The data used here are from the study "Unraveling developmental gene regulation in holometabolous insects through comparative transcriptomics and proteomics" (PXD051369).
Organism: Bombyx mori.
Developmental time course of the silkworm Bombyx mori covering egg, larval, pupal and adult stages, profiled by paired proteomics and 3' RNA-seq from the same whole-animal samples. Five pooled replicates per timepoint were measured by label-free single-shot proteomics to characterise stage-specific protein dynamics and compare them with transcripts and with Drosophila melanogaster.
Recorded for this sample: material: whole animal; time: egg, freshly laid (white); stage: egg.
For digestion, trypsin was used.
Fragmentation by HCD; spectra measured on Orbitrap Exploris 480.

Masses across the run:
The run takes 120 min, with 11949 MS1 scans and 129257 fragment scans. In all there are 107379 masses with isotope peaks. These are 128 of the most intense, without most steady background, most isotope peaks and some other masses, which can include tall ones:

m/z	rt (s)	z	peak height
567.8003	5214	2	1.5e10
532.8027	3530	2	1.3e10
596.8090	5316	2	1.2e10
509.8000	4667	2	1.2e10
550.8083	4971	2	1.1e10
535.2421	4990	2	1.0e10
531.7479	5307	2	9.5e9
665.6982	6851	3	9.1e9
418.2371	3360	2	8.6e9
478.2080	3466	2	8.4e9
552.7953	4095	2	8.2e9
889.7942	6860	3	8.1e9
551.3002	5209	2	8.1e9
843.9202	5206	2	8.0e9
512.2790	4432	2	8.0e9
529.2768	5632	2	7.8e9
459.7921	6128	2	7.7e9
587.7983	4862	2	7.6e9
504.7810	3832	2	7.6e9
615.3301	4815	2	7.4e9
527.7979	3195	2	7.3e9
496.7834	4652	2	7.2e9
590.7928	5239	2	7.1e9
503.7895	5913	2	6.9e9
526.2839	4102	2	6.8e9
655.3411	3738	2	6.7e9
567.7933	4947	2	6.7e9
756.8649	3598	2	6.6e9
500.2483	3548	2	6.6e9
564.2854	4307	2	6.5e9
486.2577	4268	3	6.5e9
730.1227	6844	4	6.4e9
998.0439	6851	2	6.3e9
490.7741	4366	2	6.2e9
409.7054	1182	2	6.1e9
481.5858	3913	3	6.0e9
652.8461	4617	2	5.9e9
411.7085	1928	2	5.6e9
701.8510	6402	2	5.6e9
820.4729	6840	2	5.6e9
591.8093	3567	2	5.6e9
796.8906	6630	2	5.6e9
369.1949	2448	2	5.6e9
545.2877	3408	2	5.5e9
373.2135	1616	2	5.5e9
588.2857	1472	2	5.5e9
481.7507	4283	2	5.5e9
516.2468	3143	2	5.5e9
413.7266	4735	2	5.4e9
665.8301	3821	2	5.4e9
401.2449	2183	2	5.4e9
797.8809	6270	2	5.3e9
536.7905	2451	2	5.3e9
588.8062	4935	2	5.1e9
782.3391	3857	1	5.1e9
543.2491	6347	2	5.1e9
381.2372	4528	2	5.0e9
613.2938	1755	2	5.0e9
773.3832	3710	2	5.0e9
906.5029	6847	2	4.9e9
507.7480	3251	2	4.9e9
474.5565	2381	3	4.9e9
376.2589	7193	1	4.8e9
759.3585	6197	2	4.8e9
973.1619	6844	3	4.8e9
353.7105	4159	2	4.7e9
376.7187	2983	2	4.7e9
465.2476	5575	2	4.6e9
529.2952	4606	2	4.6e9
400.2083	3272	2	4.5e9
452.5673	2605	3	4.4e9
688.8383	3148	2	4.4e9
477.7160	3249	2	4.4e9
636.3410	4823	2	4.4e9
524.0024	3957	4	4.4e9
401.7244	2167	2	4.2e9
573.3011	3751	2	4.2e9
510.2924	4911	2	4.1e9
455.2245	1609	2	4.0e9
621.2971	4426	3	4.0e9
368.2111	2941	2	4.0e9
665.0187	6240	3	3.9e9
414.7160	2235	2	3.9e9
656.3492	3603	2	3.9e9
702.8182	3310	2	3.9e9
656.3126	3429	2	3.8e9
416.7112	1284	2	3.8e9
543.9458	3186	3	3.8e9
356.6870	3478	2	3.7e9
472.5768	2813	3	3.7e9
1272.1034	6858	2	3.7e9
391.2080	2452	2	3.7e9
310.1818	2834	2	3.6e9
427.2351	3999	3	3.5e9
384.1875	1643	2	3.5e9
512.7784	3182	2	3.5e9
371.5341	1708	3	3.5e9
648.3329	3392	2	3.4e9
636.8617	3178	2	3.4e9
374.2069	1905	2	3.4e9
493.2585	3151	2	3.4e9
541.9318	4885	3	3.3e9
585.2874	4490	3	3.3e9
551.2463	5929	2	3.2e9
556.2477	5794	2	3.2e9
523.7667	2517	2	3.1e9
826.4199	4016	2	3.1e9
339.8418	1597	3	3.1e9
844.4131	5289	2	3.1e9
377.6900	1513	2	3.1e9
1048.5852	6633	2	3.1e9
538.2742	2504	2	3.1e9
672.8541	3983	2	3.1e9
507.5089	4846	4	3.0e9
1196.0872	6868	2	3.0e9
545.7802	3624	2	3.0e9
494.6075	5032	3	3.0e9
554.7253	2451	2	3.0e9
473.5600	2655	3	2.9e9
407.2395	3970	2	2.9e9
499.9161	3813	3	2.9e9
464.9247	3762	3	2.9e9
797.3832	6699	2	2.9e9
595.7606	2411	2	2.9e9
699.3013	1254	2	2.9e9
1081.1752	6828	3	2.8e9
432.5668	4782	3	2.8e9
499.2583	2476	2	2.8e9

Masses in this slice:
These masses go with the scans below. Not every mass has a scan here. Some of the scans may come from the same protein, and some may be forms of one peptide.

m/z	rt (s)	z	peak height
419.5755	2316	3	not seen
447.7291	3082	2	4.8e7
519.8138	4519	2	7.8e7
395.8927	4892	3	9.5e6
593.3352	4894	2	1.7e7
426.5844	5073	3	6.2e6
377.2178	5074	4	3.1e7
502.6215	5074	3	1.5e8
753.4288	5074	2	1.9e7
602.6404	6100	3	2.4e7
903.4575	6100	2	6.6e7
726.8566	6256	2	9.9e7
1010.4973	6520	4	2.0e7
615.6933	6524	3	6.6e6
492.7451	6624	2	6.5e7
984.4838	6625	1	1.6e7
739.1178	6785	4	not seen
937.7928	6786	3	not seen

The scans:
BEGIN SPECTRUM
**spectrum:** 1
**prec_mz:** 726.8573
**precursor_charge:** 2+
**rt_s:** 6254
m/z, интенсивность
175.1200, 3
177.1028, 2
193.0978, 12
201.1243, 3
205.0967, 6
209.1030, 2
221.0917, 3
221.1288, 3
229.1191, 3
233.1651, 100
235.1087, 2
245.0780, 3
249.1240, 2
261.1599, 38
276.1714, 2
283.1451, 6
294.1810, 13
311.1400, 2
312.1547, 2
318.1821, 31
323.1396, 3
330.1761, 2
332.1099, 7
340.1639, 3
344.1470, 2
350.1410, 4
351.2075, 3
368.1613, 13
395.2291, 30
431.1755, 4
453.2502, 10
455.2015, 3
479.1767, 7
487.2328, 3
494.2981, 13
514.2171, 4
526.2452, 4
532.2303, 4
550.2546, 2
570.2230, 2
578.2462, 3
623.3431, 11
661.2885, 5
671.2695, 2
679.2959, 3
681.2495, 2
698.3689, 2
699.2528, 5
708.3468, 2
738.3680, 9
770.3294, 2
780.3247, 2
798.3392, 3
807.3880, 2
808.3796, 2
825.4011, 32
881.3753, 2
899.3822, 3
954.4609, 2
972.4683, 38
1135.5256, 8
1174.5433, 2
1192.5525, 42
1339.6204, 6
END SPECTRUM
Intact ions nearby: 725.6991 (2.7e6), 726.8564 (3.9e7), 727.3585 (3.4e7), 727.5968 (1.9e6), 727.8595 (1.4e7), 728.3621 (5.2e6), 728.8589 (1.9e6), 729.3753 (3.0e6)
Candidate: LFGYFSDEVTFK (confidence 99%)
Peaks accounted for:
- 177.10: internal FG-CO
- 193.10: internal GY-CO
- 201.12: internal VT
- 205.10: internal FG
- 221.09: internal GY
- 221.13: internal TF-CO
- 229.12: internal EV
- 233.17: a2+
- 235.11: internal FS
- 245.08: internal DE
- 249.12: internal TF
- 261.16: b2+
- 276.17: y2-H2O+
- 283.15: internal YF-CO
- 294.18: y2+
- 311.14: internal YF
- 318.18: b3+
- 332.11: internal SDE
- 344.15: internal DEV
- 368.16: internal FGY
- 395.23: y3+
- 431.18: internal SDEV
- 479.18: internal FSDE
- 494.30: y4+
- 623.34: y5+
- 738.37: y6+
- 807.39: y7-H2O+
- 808.38: y7-NH3+
- 825.40: y7+
- 954.46: y8-H2O+
- 972.47: y8+
- 1135.53: y9+
- 1174.54: y10-H2O+
- 1192.55: y10+
- 1339.62: y11+

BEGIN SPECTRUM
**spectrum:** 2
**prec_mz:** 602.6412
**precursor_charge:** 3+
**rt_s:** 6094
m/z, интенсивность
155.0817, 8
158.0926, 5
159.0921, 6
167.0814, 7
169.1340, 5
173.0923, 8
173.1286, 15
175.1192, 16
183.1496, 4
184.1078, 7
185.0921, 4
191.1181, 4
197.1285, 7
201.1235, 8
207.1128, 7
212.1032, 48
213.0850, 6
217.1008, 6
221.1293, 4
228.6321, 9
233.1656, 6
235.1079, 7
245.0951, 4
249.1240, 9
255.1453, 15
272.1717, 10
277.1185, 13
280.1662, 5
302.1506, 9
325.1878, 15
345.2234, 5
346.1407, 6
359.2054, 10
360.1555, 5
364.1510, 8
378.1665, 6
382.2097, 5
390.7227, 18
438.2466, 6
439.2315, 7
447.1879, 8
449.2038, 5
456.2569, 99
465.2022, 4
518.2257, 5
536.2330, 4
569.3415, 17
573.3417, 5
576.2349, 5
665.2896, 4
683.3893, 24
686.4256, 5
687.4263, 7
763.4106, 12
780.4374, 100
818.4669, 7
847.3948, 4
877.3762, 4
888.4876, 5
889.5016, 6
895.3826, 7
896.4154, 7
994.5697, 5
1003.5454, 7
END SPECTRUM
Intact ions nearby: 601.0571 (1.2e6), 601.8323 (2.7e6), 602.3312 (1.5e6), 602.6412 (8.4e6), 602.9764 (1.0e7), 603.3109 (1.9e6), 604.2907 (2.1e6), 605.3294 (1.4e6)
Candidate: ATFESFETLPNLPSPR (confidence 99%)
Peaks accounted for:
- 155.08: b2-H2O+
- 158.09: y1-NH3+
- 167.08: internal PS-H2O
- 173.09: b2+
- 175.12: y1+
- 184.11: internal PN-CO
- 185.09: internal PS
- 207.11: internal SF-CO
- 212.10: internal PN
- 221.13: internal TF-CO
- 228.63: y4++
- 235.11: internal SF
- 249.12: internal TF
- 255.15: y2-NH3+
- 272.17: y2+
- 277.12: internal FE
- 302.15: b3-H2O+
- 325.19: internal LPN
- 346.14: internal FES-H2O
- 359.21: y3+
- 360.16: internal TFE-H2O
- 364.15: internal FES
- 378.17: internal TFE
- 382.21: y7-NH3++
- 390.72: y7++
- 438.25: y4-H2O+
- 439.23: y4-NH3+
- 449.20: b4+
- 456.26: y4+
- 465.20: internal TFES
- 518.23: b5-H2O+
- 536.23: b5+
- 569.34: y5+
- 665.29: b6-H2O+
- 683.39: y6+
- 763.41: y7-NH3+
- 780.44: y7+
- 895.38: b8-H2O+
- 994.57: y9+

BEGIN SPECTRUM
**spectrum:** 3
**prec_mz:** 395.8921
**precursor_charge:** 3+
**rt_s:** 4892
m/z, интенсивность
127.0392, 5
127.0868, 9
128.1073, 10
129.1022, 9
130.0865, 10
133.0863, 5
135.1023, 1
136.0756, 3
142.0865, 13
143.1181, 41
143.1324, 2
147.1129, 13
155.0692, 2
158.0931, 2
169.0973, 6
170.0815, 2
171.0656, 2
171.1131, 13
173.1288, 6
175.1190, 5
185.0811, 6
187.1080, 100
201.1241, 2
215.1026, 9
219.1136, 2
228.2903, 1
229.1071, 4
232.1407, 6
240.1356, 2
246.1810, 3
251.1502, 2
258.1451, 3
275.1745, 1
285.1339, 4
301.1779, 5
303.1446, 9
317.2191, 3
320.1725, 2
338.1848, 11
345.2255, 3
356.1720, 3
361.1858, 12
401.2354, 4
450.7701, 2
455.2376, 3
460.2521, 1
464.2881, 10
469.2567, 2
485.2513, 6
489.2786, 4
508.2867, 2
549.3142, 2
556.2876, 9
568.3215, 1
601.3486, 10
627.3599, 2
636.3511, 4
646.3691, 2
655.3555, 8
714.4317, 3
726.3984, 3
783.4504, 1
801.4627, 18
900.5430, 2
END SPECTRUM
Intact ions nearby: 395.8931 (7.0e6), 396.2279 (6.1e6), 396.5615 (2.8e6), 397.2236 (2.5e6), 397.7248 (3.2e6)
Candidate: DVAVSLHFAVK (confidence 99%)
Peaks accounted for:
- 129.10: y1-H2O+
- 130.09: y1-NH3+
- 143.12: internal VA-CO
- 147.11: y1+
- 171.11: internal VA
- 173.13: internal SL-CO
- 187.11: a2+
- 201.12: internal SL
- 215.10: b2+
- 219.11: internal FA
- 246.18: y2+
- 251.15: internal LH
- 258.15: a3+
- 285.13: internal HF
- 301.18: y5++
- 317.22: y3+
- 320.17: internal SLH-H2O
- 338.18: internal SLH
- 356.17: internal HFA
- 401.24: y7++
- 450.77: y8++
- 455.24: internal HFAV
- 464.29: y4+
- 469.26: internal LHFA
- 485.25: internal SLHF
- 601.35: y5+
- 714.43: y6+
- 783.45: y7-H2O+
- 801.46: y7+

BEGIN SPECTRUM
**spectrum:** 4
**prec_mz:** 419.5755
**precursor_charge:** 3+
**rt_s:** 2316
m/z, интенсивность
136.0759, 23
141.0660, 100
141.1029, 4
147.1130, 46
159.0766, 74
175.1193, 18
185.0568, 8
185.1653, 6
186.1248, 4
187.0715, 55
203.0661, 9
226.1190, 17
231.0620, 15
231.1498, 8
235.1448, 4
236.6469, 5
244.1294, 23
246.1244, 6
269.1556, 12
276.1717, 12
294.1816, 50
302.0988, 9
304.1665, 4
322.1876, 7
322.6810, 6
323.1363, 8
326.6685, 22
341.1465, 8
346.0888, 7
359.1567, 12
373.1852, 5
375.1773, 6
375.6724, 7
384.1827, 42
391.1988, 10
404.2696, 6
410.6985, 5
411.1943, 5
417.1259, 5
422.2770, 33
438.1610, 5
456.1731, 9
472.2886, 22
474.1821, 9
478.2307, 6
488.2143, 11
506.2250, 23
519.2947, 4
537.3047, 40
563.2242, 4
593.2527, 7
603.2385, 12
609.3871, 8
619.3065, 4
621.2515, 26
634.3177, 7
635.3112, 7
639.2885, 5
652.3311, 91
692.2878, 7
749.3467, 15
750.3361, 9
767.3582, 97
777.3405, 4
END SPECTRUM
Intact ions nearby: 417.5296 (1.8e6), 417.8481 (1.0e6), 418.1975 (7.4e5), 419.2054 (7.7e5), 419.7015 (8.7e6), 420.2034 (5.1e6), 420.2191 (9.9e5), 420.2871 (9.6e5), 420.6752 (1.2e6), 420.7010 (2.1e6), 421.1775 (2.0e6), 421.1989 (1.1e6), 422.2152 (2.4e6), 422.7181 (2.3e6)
Candidate: not identified

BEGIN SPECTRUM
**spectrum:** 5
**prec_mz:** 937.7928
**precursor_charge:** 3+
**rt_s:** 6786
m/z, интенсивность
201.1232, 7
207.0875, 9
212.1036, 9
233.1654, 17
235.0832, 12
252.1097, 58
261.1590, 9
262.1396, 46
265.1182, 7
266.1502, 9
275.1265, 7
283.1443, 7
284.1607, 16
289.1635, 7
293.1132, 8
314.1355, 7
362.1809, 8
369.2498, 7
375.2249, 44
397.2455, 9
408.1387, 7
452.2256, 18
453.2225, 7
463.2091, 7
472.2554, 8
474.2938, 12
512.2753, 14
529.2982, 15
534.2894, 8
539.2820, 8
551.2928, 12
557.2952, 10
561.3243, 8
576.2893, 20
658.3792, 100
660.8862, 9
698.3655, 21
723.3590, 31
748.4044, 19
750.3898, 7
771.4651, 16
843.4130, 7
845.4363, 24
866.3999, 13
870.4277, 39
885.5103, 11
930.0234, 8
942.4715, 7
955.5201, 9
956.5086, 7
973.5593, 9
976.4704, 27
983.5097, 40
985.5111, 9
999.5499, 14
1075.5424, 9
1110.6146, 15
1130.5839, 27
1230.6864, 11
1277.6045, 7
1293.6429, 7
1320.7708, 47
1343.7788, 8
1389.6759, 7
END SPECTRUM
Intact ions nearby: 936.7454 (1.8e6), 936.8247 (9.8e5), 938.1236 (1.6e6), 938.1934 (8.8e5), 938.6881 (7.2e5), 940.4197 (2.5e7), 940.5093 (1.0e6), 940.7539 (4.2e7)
Candidate: HNPNLFFLFYEDM(+15.99)QNNLPSVIDK (confidence 90%)
Peaks accounted for:
- 212.10: internal NP
- 233.17: internal LF-CO
- 235.08: b2-NH3+
- 252.11: b2+
- 261.16: internal LF
- 262.14: y2+
- 265.12: internal YE-CO
- 266.15: internal PSV-H2O
- 284.16: internal PSV
- 293.11: internal YE
- 362.18: b6++
- 375.22: y3+
- 397.25: internal LPSV
- 408.14: internal YED
- 463.21: b4+
- 472.26: internal PNLF
- 474.29: y4+
- 512.28: internal PSVID
- 561.32: y5+
- 576.29: b5+
- 658.38: y6+
- 723.36: b6+
- 771.47: y7+
- 870.43: b7+
- 885.51: y8+
- 955.52: a8+
- 983.51: b8+
- 999.55: y9+
- 1130.58: b9+
- 1293.64: b10+
- 1389.68: y12+

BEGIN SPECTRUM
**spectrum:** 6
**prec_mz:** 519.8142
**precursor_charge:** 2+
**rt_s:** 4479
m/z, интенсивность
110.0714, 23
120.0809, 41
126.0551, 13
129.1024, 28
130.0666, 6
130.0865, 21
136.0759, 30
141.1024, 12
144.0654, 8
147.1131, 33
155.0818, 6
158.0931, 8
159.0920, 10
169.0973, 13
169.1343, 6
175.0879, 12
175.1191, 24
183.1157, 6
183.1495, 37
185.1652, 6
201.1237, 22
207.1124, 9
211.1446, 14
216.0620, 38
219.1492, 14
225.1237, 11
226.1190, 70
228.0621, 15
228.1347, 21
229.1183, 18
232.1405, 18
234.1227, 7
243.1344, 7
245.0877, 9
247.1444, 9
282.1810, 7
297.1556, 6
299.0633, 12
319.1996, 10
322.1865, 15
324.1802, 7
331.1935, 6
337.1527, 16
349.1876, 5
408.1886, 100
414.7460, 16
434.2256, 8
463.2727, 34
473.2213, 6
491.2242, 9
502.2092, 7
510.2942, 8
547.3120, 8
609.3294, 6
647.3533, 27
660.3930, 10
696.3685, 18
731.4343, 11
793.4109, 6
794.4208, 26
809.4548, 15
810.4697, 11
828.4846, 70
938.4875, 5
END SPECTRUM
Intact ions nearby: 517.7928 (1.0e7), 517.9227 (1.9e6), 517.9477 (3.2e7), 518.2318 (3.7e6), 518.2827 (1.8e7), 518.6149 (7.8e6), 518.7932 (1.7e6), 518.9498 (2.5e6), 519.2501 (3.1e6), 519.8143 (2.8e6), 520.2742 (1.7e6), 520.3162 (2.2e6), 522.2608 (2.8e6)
Candidate: LPPALLDTAK (confidence 99%)
Peaks accounted for:
- 129.10: y1-H2O+
- 130.09: y1-NH3+
- 147.11: y1+
- 183.15: a2+
- 201.12: y2-NH3+
- 211.14: b2+
- 282.18: internal PAL
- 319.20: y3+
- 322.19: y6-NH3++
- 414.75: y8++
- 434.23: y4+
- 463.27: y9++
- 510.29: internal PALLD
- 547.31: y5+
- 660.39: y6+
- 731.43: y7+
- 810.47: y8-H2O+
- 828.48: y8+

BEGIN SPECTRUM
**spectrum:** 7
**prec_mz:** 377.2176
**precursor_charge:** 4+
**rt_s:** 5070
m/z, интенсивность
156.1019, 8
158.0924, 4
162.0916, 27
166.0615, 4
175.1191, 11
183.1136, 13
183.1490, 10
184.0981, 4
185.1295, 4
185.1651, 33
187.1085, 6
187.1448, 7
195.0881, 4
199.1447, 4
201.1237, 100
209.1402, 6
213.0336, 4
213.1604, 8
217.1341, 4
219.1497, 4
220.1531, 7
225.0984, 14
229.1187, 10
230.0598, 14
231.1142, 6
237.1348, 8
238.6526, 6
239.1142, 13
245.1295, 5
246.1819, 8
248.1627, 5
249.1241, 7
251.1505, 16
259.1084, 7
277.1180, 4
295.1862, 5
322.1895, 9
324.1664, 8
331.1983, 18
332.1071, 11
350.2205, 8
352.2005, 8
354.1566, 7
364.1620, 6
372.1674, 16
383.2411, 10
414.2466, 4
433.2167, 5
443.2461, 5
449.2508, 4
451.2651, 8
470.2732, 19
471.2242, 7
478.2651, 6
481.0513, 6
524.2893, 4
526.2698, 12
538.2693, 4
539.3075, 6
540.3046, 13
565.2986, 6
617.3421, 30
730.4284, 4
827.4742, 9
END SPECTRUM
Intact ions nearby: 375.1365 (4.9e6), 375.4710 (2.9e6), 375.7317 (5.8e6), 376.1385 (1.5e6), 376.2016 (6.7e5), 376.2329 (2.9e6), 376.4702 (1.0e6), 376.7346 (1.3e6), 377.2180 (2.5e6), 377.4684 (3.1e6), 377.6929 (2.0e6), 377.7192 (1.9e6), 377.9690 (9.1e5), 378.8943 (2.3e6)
Candidate: DLVLHTPIFSHVK (confidence 99%)
Peaks accounted for:
- 201.12: a2+
- 229.12: b2+
- 246.18: y2+
- 324.17: internal SHV
- 350.22: internal VLH
- 352.20: internal LHT
- 354.16: internal FSH-H2O
- 372.17: internal FSH
- 383.24: y3+
- 414.25: y7++
- 449.25: internal LHTP
- 451.27: internal VLHT
- 470.27: y4+
- 524.29: y9-H2O++
- 617.34: y5+
- 730.43: y6+
- 827.47: y7+

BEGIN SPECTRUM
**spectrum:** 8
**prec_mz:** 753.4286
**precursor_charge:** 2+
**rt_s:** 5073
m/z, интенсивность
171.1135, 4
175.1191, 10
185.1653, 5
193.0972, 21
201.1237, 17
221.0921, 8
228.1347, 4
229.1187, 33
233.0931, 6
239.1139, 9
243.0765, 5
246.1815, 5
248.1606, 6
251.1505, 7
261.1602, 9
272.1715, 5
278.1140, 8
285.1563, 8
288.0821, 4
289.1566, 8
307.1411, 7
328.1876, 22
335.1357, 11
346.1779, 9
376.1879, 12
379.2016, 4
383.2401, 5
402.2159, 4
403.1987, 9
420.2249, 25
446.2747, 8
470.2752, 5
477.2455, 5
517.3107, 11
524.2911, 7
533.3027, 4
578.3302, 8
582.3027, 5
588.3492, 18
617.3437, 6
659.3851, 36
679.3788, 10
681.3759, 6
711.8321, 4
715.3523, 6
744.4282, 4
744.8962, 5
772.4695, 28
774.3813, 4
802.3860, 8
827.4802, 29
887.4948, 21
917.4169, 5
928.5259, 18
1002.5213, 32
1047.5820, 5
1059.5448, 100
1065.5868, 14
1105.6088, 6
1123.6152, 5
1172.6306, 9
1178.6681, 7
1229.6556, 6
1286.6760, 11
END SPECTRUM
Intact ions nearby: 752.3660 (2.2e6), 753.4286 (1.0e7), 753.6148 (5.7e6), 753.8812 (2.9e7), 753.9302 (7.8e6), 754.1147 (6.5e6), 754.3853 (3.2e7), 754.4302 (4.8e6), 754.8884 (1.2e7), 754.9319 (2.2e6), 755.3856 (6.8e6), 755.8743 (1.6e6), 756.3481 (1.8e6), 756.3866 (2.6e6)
The same neutral mass as scan 7, at another charge and at about the same time. Shared peaks include that scan's b2+, y2+, y3+, y4+, y5+ and y7+.
Candidate: DLVLHTPIFSHVK (confidence 99%)
Peaks accounted for:
- 201.12: a2+
- 229.12: b2+
- 246.18: y2+
- 328.19: b3+
- 383.24: y3+
- 470.28: y4+
- 524.29: y9-H2O++
- 578.33: b5+
- 582.30: internal PIFSH
- 617.34: y5+
- 679.38: b6+
- 681.38: internal PIFSHV
- 744.43: p-H2O++
- 827.48: y7+
- 928.53: y8+
- 1047.58: y9-H2O+
- 1065.59: y9+
- 1105.61: b10-H2O+
- 1123.62: b10+
- 1178.67: y10+

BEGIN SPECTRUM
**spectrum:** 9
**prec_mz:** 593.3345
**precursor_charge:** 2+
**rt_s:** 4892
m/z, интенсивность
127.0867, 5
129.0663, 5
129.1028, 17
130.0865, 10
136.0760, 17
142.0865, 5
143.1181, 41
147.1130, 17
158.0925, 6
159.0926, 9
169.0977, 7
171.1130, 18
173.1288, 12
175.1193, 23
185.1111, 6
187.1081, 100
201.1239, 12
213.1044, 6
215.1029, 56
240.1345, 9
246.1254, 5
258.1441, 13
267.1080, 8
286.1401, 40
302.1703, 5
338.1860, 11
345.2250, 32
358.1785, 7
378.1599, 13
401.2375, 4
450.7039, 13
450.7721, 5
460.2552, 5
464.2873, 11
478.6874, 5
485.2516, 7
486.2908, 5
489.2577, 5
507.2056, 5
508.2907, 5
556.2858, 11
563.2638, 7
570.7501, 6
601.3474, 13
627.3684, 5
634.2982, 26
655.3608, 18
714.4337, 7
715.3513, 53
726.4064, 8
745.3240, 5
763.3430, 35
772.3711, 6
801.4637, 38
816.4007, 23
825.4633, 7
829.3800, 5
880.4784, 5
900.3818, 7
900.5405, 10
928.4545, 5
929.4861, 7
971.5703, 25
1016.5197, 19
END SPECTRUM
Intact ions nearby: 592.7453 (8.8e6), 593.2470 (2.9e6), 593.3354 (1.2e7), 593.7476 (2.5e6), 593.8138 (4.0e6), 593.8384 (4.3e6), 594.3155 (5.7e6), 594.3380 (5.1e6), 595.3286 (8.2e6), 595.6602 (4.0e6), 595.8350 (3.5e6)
The same neutral mass as scan 3, in a different charge state and at about the same time. Recurring here: that scan's b2+, y1+, y4+, y5+, y6+, y7+, y7++ and y8++.
Candidate: DVAVSLHFAVK (confidence 99%)
Peaks accounted for:
- 129.10: y1-H2O+
- 130.09: y1-NH3+
- 147.11: y1+
- 187.11: a2+
- 215.10: b2+
- 258.14: a3+
- 286.14: b3+
- 338.19: internal SLH
- 401.24: y7++
- 450.77: y8++
- 464.29: y4+
- 485.25: internal SLHF
- 486.29: y9++
- 601.35: y5+
- 714.43: y6+
- 801.46: y7+
- 900.54: y8+
- 971.57: y9+
Likely interfering peptide: GISLTPEQWR (2+, m/z 593.81): b2+ 171.11, y1+ 175.12, y3+ 489.26, y5+ 715.35, y6+ 816.40, y7+ 929.49, y8+ 1016.52

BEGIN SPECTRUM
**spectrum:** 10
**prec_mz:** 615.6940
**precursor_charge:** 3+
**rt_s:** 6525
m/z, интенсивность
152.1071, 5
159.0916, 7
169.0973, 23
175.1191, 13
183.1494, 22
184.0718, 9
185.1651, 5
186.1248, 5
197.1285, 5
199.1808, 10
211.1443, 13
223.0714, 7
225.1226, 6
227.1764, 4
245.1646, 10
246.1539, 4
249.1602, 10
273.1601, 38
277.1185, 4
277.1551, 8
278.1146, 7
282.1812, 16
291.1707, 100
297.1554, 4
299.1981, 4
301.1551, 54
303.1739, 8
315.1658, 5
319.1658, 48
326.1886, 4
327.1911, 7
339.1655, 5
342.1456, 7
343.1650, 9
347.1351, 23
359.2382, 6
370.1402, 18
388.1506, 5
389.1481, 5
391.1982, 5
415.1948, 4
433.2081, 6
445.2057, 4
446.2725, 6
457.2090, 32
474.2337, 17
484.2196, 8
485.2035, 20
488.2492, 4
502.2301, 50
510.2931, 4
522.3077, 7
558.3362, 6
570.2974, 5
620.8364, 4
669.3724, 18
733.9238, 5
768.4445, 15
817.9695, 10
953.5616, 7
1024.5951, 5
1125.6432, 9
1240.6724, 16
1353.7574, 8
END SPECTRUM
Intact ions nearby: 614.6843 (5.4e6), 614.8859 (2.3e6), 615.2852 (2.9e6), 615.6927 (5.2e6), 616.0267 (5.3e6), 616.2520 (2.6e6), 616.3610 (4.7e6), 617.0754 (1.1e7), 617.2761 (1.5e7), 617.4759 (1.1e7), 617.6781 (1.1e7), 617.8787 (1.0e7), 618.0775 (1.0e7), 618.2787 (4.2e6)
Relative to scan 6, the neutral mass is about 806.45 Da heavier. Recurring here: that scan's b2+. Shifted by that mass, divided by the ion's charge: scan 6's y1+ to 953.56 (y7+ here), y3+ to 1125.64 (y9+ here), y4+ to 1240.67 (y10+ here), y5+ to 1353.76 (y11+ here), y8++ to 817.97 (y14++ here).
Candidate: LPPALLDTAK(+57.02)VFYIAR (confidence 90%)
Peaks accounted for:
- 175.12: y1+
- 183.15: a2+
- 211.14: b2+
- 246.15: y2+
- 359.24: y3+
- 522.31: y4+
- 620.84: y10++
- 669.37: y5+
- 733.92: y12++
- 768.44: y6+
- 817.97: y14++
- 953.56: y7+
- 1024.60: y8+
- 1125.64: y9+
- 1240.67: y10+
- 1353.76: y11+

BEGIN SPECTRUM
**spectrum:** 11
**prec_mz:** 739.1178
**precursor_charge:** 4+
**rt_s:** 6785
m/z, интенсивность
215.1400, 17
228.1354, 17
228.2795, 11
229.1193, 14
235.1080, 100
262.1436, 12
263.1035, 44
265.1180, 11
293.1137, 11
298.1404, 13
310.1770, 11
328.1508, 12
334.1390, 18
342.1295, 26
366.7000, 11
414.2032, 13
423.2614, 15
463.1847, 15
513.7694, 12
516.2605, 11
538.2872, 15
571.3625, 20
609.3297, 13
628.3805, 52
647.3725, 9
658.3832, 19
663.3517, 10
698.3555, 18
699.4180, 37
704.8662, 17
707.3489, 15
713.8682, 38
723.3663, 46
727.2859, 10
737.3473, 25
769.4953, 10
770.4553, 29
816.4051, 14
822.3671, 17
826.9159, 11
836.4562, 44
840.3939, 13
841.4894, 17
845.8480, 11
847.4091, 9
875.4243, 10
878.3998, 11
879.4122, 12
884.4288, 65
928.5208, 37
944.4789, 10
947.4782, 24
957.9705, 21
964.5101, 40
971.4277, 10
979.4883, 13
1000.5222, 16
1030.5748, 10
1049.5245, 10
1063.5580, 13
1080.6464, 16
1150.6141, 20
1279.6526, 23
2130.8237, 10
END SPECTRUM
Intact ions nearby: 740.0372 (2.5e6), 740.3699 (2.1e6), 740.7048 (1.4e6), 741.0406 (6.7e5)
Candidate: RHNPNLFFLFYEDMQN(+0.98)NLPSVIDK isolated at M+1 (confidence 20%); or RHNPNLFFLFYEDMQNN(+0.98)LPSVIDK isolated at M+1 (confidence 20%)
Peaks accounted for (best match):
- 262.14: y2+
- 366.70: b6++
- 513.77: b8++
- 658.38: y6+
- 847.41: b13++
- 1000.52: y9+

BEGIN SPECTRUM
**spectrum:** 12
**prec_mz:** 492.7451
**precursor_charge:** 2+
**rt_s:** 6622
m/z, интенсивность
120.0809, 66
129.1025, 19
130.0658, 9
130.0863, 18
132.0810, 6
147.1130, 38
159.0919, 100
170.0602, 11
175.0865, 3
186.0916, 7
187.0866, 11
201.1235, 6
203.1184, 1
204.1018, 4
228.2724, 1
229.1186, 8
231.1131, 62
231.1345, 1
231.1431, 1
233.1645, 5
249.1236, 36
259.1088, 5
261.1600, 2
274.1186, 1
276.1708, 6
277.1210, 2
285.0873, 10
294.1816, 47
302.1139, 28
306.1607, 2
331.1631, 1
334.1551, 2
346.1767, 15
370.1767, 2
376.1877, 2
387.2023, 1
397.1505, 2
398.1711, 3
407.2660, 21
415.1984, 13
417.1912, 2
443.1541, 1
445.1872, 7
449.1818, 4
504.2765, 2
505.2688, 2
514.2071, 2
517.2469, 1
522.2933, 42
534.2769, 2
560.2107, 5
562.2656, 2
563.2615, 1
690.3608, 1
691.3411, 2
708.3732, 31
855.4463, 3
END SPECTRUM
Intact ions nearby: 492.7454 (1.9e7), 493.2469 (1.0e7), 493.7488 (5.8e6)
Candidate: EFWDLFK (confidence 95%)
Peaks accounted for:
- 120.08: imm(F)
- 129.10: y1-H2O+
- 130.09: y1-NH3+
- 147.11: y1+
- 159.09: imm(W)
- 201.12: internal DL-CO
- 229.12: internal DL
- 233.16: internal LF-CO
- 249.12: a2+
- 259.11: b2-H2O+
- 261.16: internal LF
- 274.12: internal WD-CO
- 276.17: y2-H2O+
- 277.12: b2+
- 294.18: y2+
- 302.11: internal WD
- 306.16: internal FW-CO
- 334.16: internal FW
- 346.18: y5-NH3++
- 376.19: internal DLF
- 407.27: y3+
- 415.20: internal WDL
- 445.19: b3-H2O+
- 449.18: internal FWD
- 505.27: y4-NH3+
- 522.29: y4+
- 560.21: b4-H2O+
- 562.27: internal FWDL
- 690.36: y5-H2O+
- 691.34: y5-NH3+
- 708.37: y5+
- 855.45: y6+

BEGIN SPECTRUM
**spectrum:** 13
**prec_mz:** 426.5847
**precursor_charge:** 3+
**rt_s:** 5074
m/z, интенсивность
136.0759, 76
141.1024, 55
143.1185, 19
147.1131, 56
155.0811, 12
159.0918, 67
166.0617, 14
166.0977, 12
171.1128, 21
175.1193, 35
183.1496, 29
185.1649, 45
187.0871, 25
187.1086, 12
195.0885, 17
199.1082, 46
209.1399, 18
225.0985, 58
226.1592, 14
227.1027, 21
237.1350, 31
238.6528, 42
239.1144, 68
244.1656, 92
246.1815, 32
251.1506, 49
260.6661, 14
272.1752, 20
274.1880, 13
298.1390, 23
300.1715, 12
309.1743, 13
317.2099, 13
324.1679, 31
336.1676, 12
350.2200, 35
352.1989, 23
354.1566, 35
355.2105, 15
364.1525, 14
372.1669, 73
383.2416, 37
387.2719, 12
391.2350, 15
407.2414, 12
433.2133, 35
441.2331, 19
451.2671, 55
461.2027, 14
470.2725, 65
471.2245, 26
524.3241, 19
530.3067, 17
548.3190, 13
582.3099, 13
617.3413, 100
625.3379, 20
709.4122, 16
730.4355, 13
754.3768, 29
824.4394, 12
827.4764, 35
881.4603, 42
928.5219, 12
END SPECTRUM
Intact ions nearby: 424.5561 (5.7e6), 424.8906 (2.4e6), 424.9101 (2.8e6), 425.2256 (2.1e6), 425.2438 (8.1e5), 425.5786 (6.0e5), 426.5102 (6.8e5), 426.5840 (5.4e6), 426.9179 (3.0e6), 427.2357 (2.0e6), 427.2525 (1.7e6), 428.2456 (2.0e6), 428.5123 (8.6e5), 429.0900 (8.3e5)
Relative to scan 7, this peptide measures about 228.11 Da lighter. The two peak together, so the shorter may have broken off the longer in the ion source. Shared peaks include scan 7's y2+, y3+, y4+, y5+ and y7+.
Candidate: VLHTPIFSHVK (confidence 99%)
Peaks accounted for:
- 147.11: y1+
- 185.16: a2+
- 246.18: y2+
- 300.17: y5-H2O++
- 309.17: y5++
- 324.17: internal SHV
- 336.17: internal HTP
- 350.22: b3+
- 352.20: internal LHT
- 354.16: internal FSH-H2O
- 372.17: internal FSH
- 383.24: y3+
- 451.27: b4+
- 470.27: y4+
- 530.31: b5-H2O+
- 548.32: b5+
- 617.34: y5+
- 827.48: y7+
- 928.52: y8+

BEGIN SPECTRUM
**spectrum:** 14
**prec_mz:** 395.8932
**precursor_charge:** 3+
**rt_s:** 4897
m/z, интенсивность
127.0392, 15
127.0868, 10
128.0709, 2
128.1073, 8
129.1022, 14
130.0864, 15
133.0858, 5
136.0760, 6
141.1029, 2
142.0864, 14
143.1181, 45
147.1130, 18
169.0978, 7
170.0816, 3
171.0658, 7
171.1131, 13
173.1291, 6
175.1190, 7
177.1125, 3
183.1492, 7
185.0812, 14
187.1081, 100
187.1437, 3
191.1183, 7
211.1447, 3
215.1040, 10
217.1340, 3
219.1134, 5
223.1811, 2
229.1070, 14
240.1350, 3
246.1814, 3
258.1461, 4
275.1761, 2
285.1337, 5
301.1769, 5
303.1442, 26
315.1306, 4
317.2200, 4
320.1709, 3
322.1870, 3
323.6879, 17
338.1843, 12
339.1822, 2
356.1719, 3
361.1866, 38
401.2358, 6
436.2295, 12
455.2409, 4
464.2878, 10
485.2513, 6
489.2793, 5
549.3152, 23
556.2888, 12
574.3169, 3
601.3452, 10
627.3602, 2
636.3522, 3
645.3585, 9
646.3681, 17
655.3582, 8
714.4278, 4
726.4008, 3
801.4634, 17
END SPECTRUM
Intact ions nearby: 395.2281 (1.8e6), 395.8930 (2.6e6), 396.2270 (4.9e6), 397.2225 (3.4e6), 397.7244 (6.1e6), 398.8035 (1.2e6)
The same precursor as scan 3 and at about the same time. Shared peaks include scan 3's y2+, y3+, y4+, y5+, y5++, y6+, y7+ and y7++.
Candidate: DVAVSLHFAVK (confidence 99%)
Peaks accounted for:
- 129.10: y1-H2O+
- 130.09: y1-NH3+
- 147.11: y1+
- 187.11: a2+
- 215.10: b2+
- 246.18: y2+
- 258.15: a3+
- 301.18: y5++
- 317.22: y3+
- 320.17: internal SLH-H2O
- 338.18: internal SLH
- 356.17: internal HFA
- 401.24: y7++
- 455.24: internal HFAV
- 464.29: y4+
- 485.25: internal SLHF
- 601.35: y5+
- 714.43: y6+
- 801.46: y7+

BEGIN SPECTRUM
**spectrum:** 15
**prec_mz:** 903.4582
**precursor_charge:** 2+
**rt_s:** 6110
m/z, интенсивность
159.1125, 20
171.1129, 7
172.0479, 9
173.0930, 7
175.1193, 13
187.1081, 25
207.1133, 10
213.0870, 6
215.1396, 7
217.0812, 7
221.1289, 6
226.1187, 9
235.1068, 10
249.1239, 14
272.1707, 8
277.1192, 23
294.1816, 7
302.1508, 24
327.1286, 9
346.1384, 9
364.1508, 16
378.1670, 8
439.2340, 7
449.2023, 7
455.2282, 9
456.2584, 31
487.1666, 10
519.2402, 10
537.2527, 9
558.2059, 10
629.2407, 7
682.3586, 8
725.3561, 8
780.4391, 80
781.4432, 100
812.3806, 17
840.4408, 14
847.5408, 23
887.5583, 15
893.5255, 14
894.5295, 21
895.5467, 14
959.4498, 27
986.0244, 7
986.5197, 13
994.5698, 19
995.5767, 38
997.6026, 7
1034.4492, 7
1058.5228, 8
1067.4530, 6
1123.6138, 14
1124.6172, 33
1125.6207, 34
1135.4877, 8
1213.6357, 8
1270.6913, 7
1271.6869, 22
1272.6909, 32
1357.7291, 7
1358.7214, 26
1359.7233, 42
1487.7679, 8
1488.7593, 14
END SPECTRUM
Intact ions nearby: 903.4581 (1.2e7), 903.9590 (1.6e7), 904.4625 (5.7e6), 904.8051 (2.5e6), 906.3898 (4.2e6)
The same neutral mass as scan 2, in a different charge state and at about the same time. Recurring here: that scan's b2+, b4+, y1+, y2+, y4+, y7+ and y9+.
Candidate: ATFESFETLPNLPSPR (confidence 99%)
Peaks accounted for:
- 173.09: b2+
- 175.12: y1+
- 272.17: y2+
- 302.15: b3-H2O+
- 346.14: internal FES-H2O
- 364.15: internal FES
- 378.17: internal TFE
- 439.23: y4-NH3+
- 449.20: b4+
- 456.26: y4+
- 780.44: y7+
- 893.53: y8+
- 994.57: y9+
- 1123.61: y10+
- 1270.69: y11+
- 1357.73: y12+

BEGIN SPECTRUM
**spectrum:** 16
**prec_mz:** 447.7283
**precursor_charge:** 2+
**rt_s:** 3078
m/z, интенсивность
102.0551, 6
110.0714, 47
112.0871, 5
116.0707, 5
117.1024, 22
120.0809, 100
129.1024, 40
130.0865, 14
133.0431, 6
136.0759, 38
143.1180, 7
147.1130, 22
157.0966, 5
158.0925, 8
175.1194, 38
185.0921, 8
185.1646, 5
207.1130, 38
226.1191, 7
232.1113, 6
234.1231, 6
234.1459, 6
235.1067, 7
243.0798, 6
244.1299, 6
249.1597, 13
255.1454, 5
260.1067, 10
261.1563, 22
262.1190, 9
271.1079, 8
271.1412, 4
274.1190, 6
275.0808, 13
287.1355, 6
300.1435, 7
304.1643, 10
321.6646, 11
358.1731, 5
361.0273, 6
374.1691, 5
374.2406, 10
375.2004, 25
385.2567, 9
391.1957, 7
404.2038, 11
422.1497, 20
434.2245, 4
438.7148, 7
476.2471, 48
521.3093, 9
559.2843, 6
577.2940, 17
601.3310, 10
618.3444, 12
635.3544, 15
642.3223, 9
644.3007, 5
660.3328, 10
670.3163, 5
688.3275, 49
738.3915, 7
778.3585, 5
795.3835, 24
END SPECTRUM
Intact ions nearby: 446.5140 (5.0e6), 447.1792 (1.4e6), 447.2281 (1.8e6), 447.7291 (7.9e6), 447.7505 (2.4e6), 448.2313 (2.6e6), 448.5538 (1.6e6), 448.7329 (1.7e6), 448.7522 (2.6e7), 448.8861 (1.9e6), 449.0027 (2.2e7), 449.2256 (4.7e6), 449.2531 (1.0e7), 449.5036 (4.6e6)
Candidate: VC(+57.02)NFLNK (confidence 99%)
Peaks accounted for:
- 120.08: imm(F)
- 129.10: y1-H2O+
- 130.09: y1-NH3+
- 133.04: imm(C(cam))
- 147.11: y1+
- 232.11: a2+
- 244.13: y2-NH3+
- 260.11: b2+
- 261.16: y2+
- 374.24: y3+
- 375.20: internal NFL
- 422.15: internal C(+57.02)NF
- 521.31: y4+
- 635.35: y5+
- 778.36: y6-NH3+
- 795.38: y6+

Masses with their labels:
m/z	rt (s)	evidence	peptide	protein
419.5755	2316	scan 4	unassigned	-
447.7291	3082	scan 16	VC(+57.02)NFLNK	Estrogen sulfotransferase (Q1HPJ5)
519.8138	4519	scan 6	LPPALLDTAK	Estrogen sulfotransferase (Q1HPJ5)
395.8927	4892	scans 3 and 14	DVAVSLHFAVK	Estrogen sulfotransferase (Q1HPJ5)
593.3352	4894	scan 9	DVAVSLHFAVK	Estrogen sulfotransferase (Q1HPJ5)
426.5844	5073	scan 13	VLHTPIFSHVK	Estrogen sulfotransferase (Q1HPJ5)
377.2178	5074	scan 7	DLVLHTPIFSHVK	Estrogen sulfotransferase (Q1HPJ5)
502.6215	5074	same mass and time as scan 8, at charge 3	DLVLHTPIFSHVK	Estrogen sulfotransferase (Q1HPJ5)
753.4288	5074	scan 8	DLVLHTPIFSHVK	Estrogen sulfotransferase (Q1HPJ5)
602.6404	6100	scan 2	ATFESFETLPNLPSPR	Estrogen sulfotransferase (Q1HPJ5)
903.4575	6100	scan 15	ATFESFETLPNLPSPR	Estrogen sulfotransferase (Q1HPJ5)
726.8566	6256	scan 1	LFGYFSDEVTFK	Estrogen sulfotransferase (Q1HPJ5)
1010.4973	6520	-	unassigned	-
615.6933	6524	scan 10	LPPALLDTAK(+57.02)VFYIAR	Estrogen sulfotransferase (Q1HPJ5)
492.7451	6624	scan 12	EFWDLFK	Estrogen sulfotransferase (Q1HPJ5)
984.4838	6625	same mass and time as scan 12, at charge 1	EFWDLFK	Estrogen sulfotransferase (Q1HPJ5)
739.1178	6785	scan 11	RHNPNLFFLFYEDMQN(+0.98)NLPSVIDK isolated at M+1 (only a guess)	Estrogen sulfotransferase (Q1HPJ5), if the peptide is right
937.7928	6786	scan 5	HNPNLFFLFYEDM(+15.99)QNNLPSVIDK	Estrogen sulfotransferase (Q1HPJ5)

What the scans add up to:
- Scans 1, 2, 3, 5, 6, 7, 8, 9, 10, 12, 13, 14, 15 and 16: 10 peptides of Estrogen sulfotransferase (733034, Q1HPJ5). These scans cover residues 126-141, 152-167, 171-200, 202-214 and 221-250 of its 326 residues. Scan 11 may belong here too.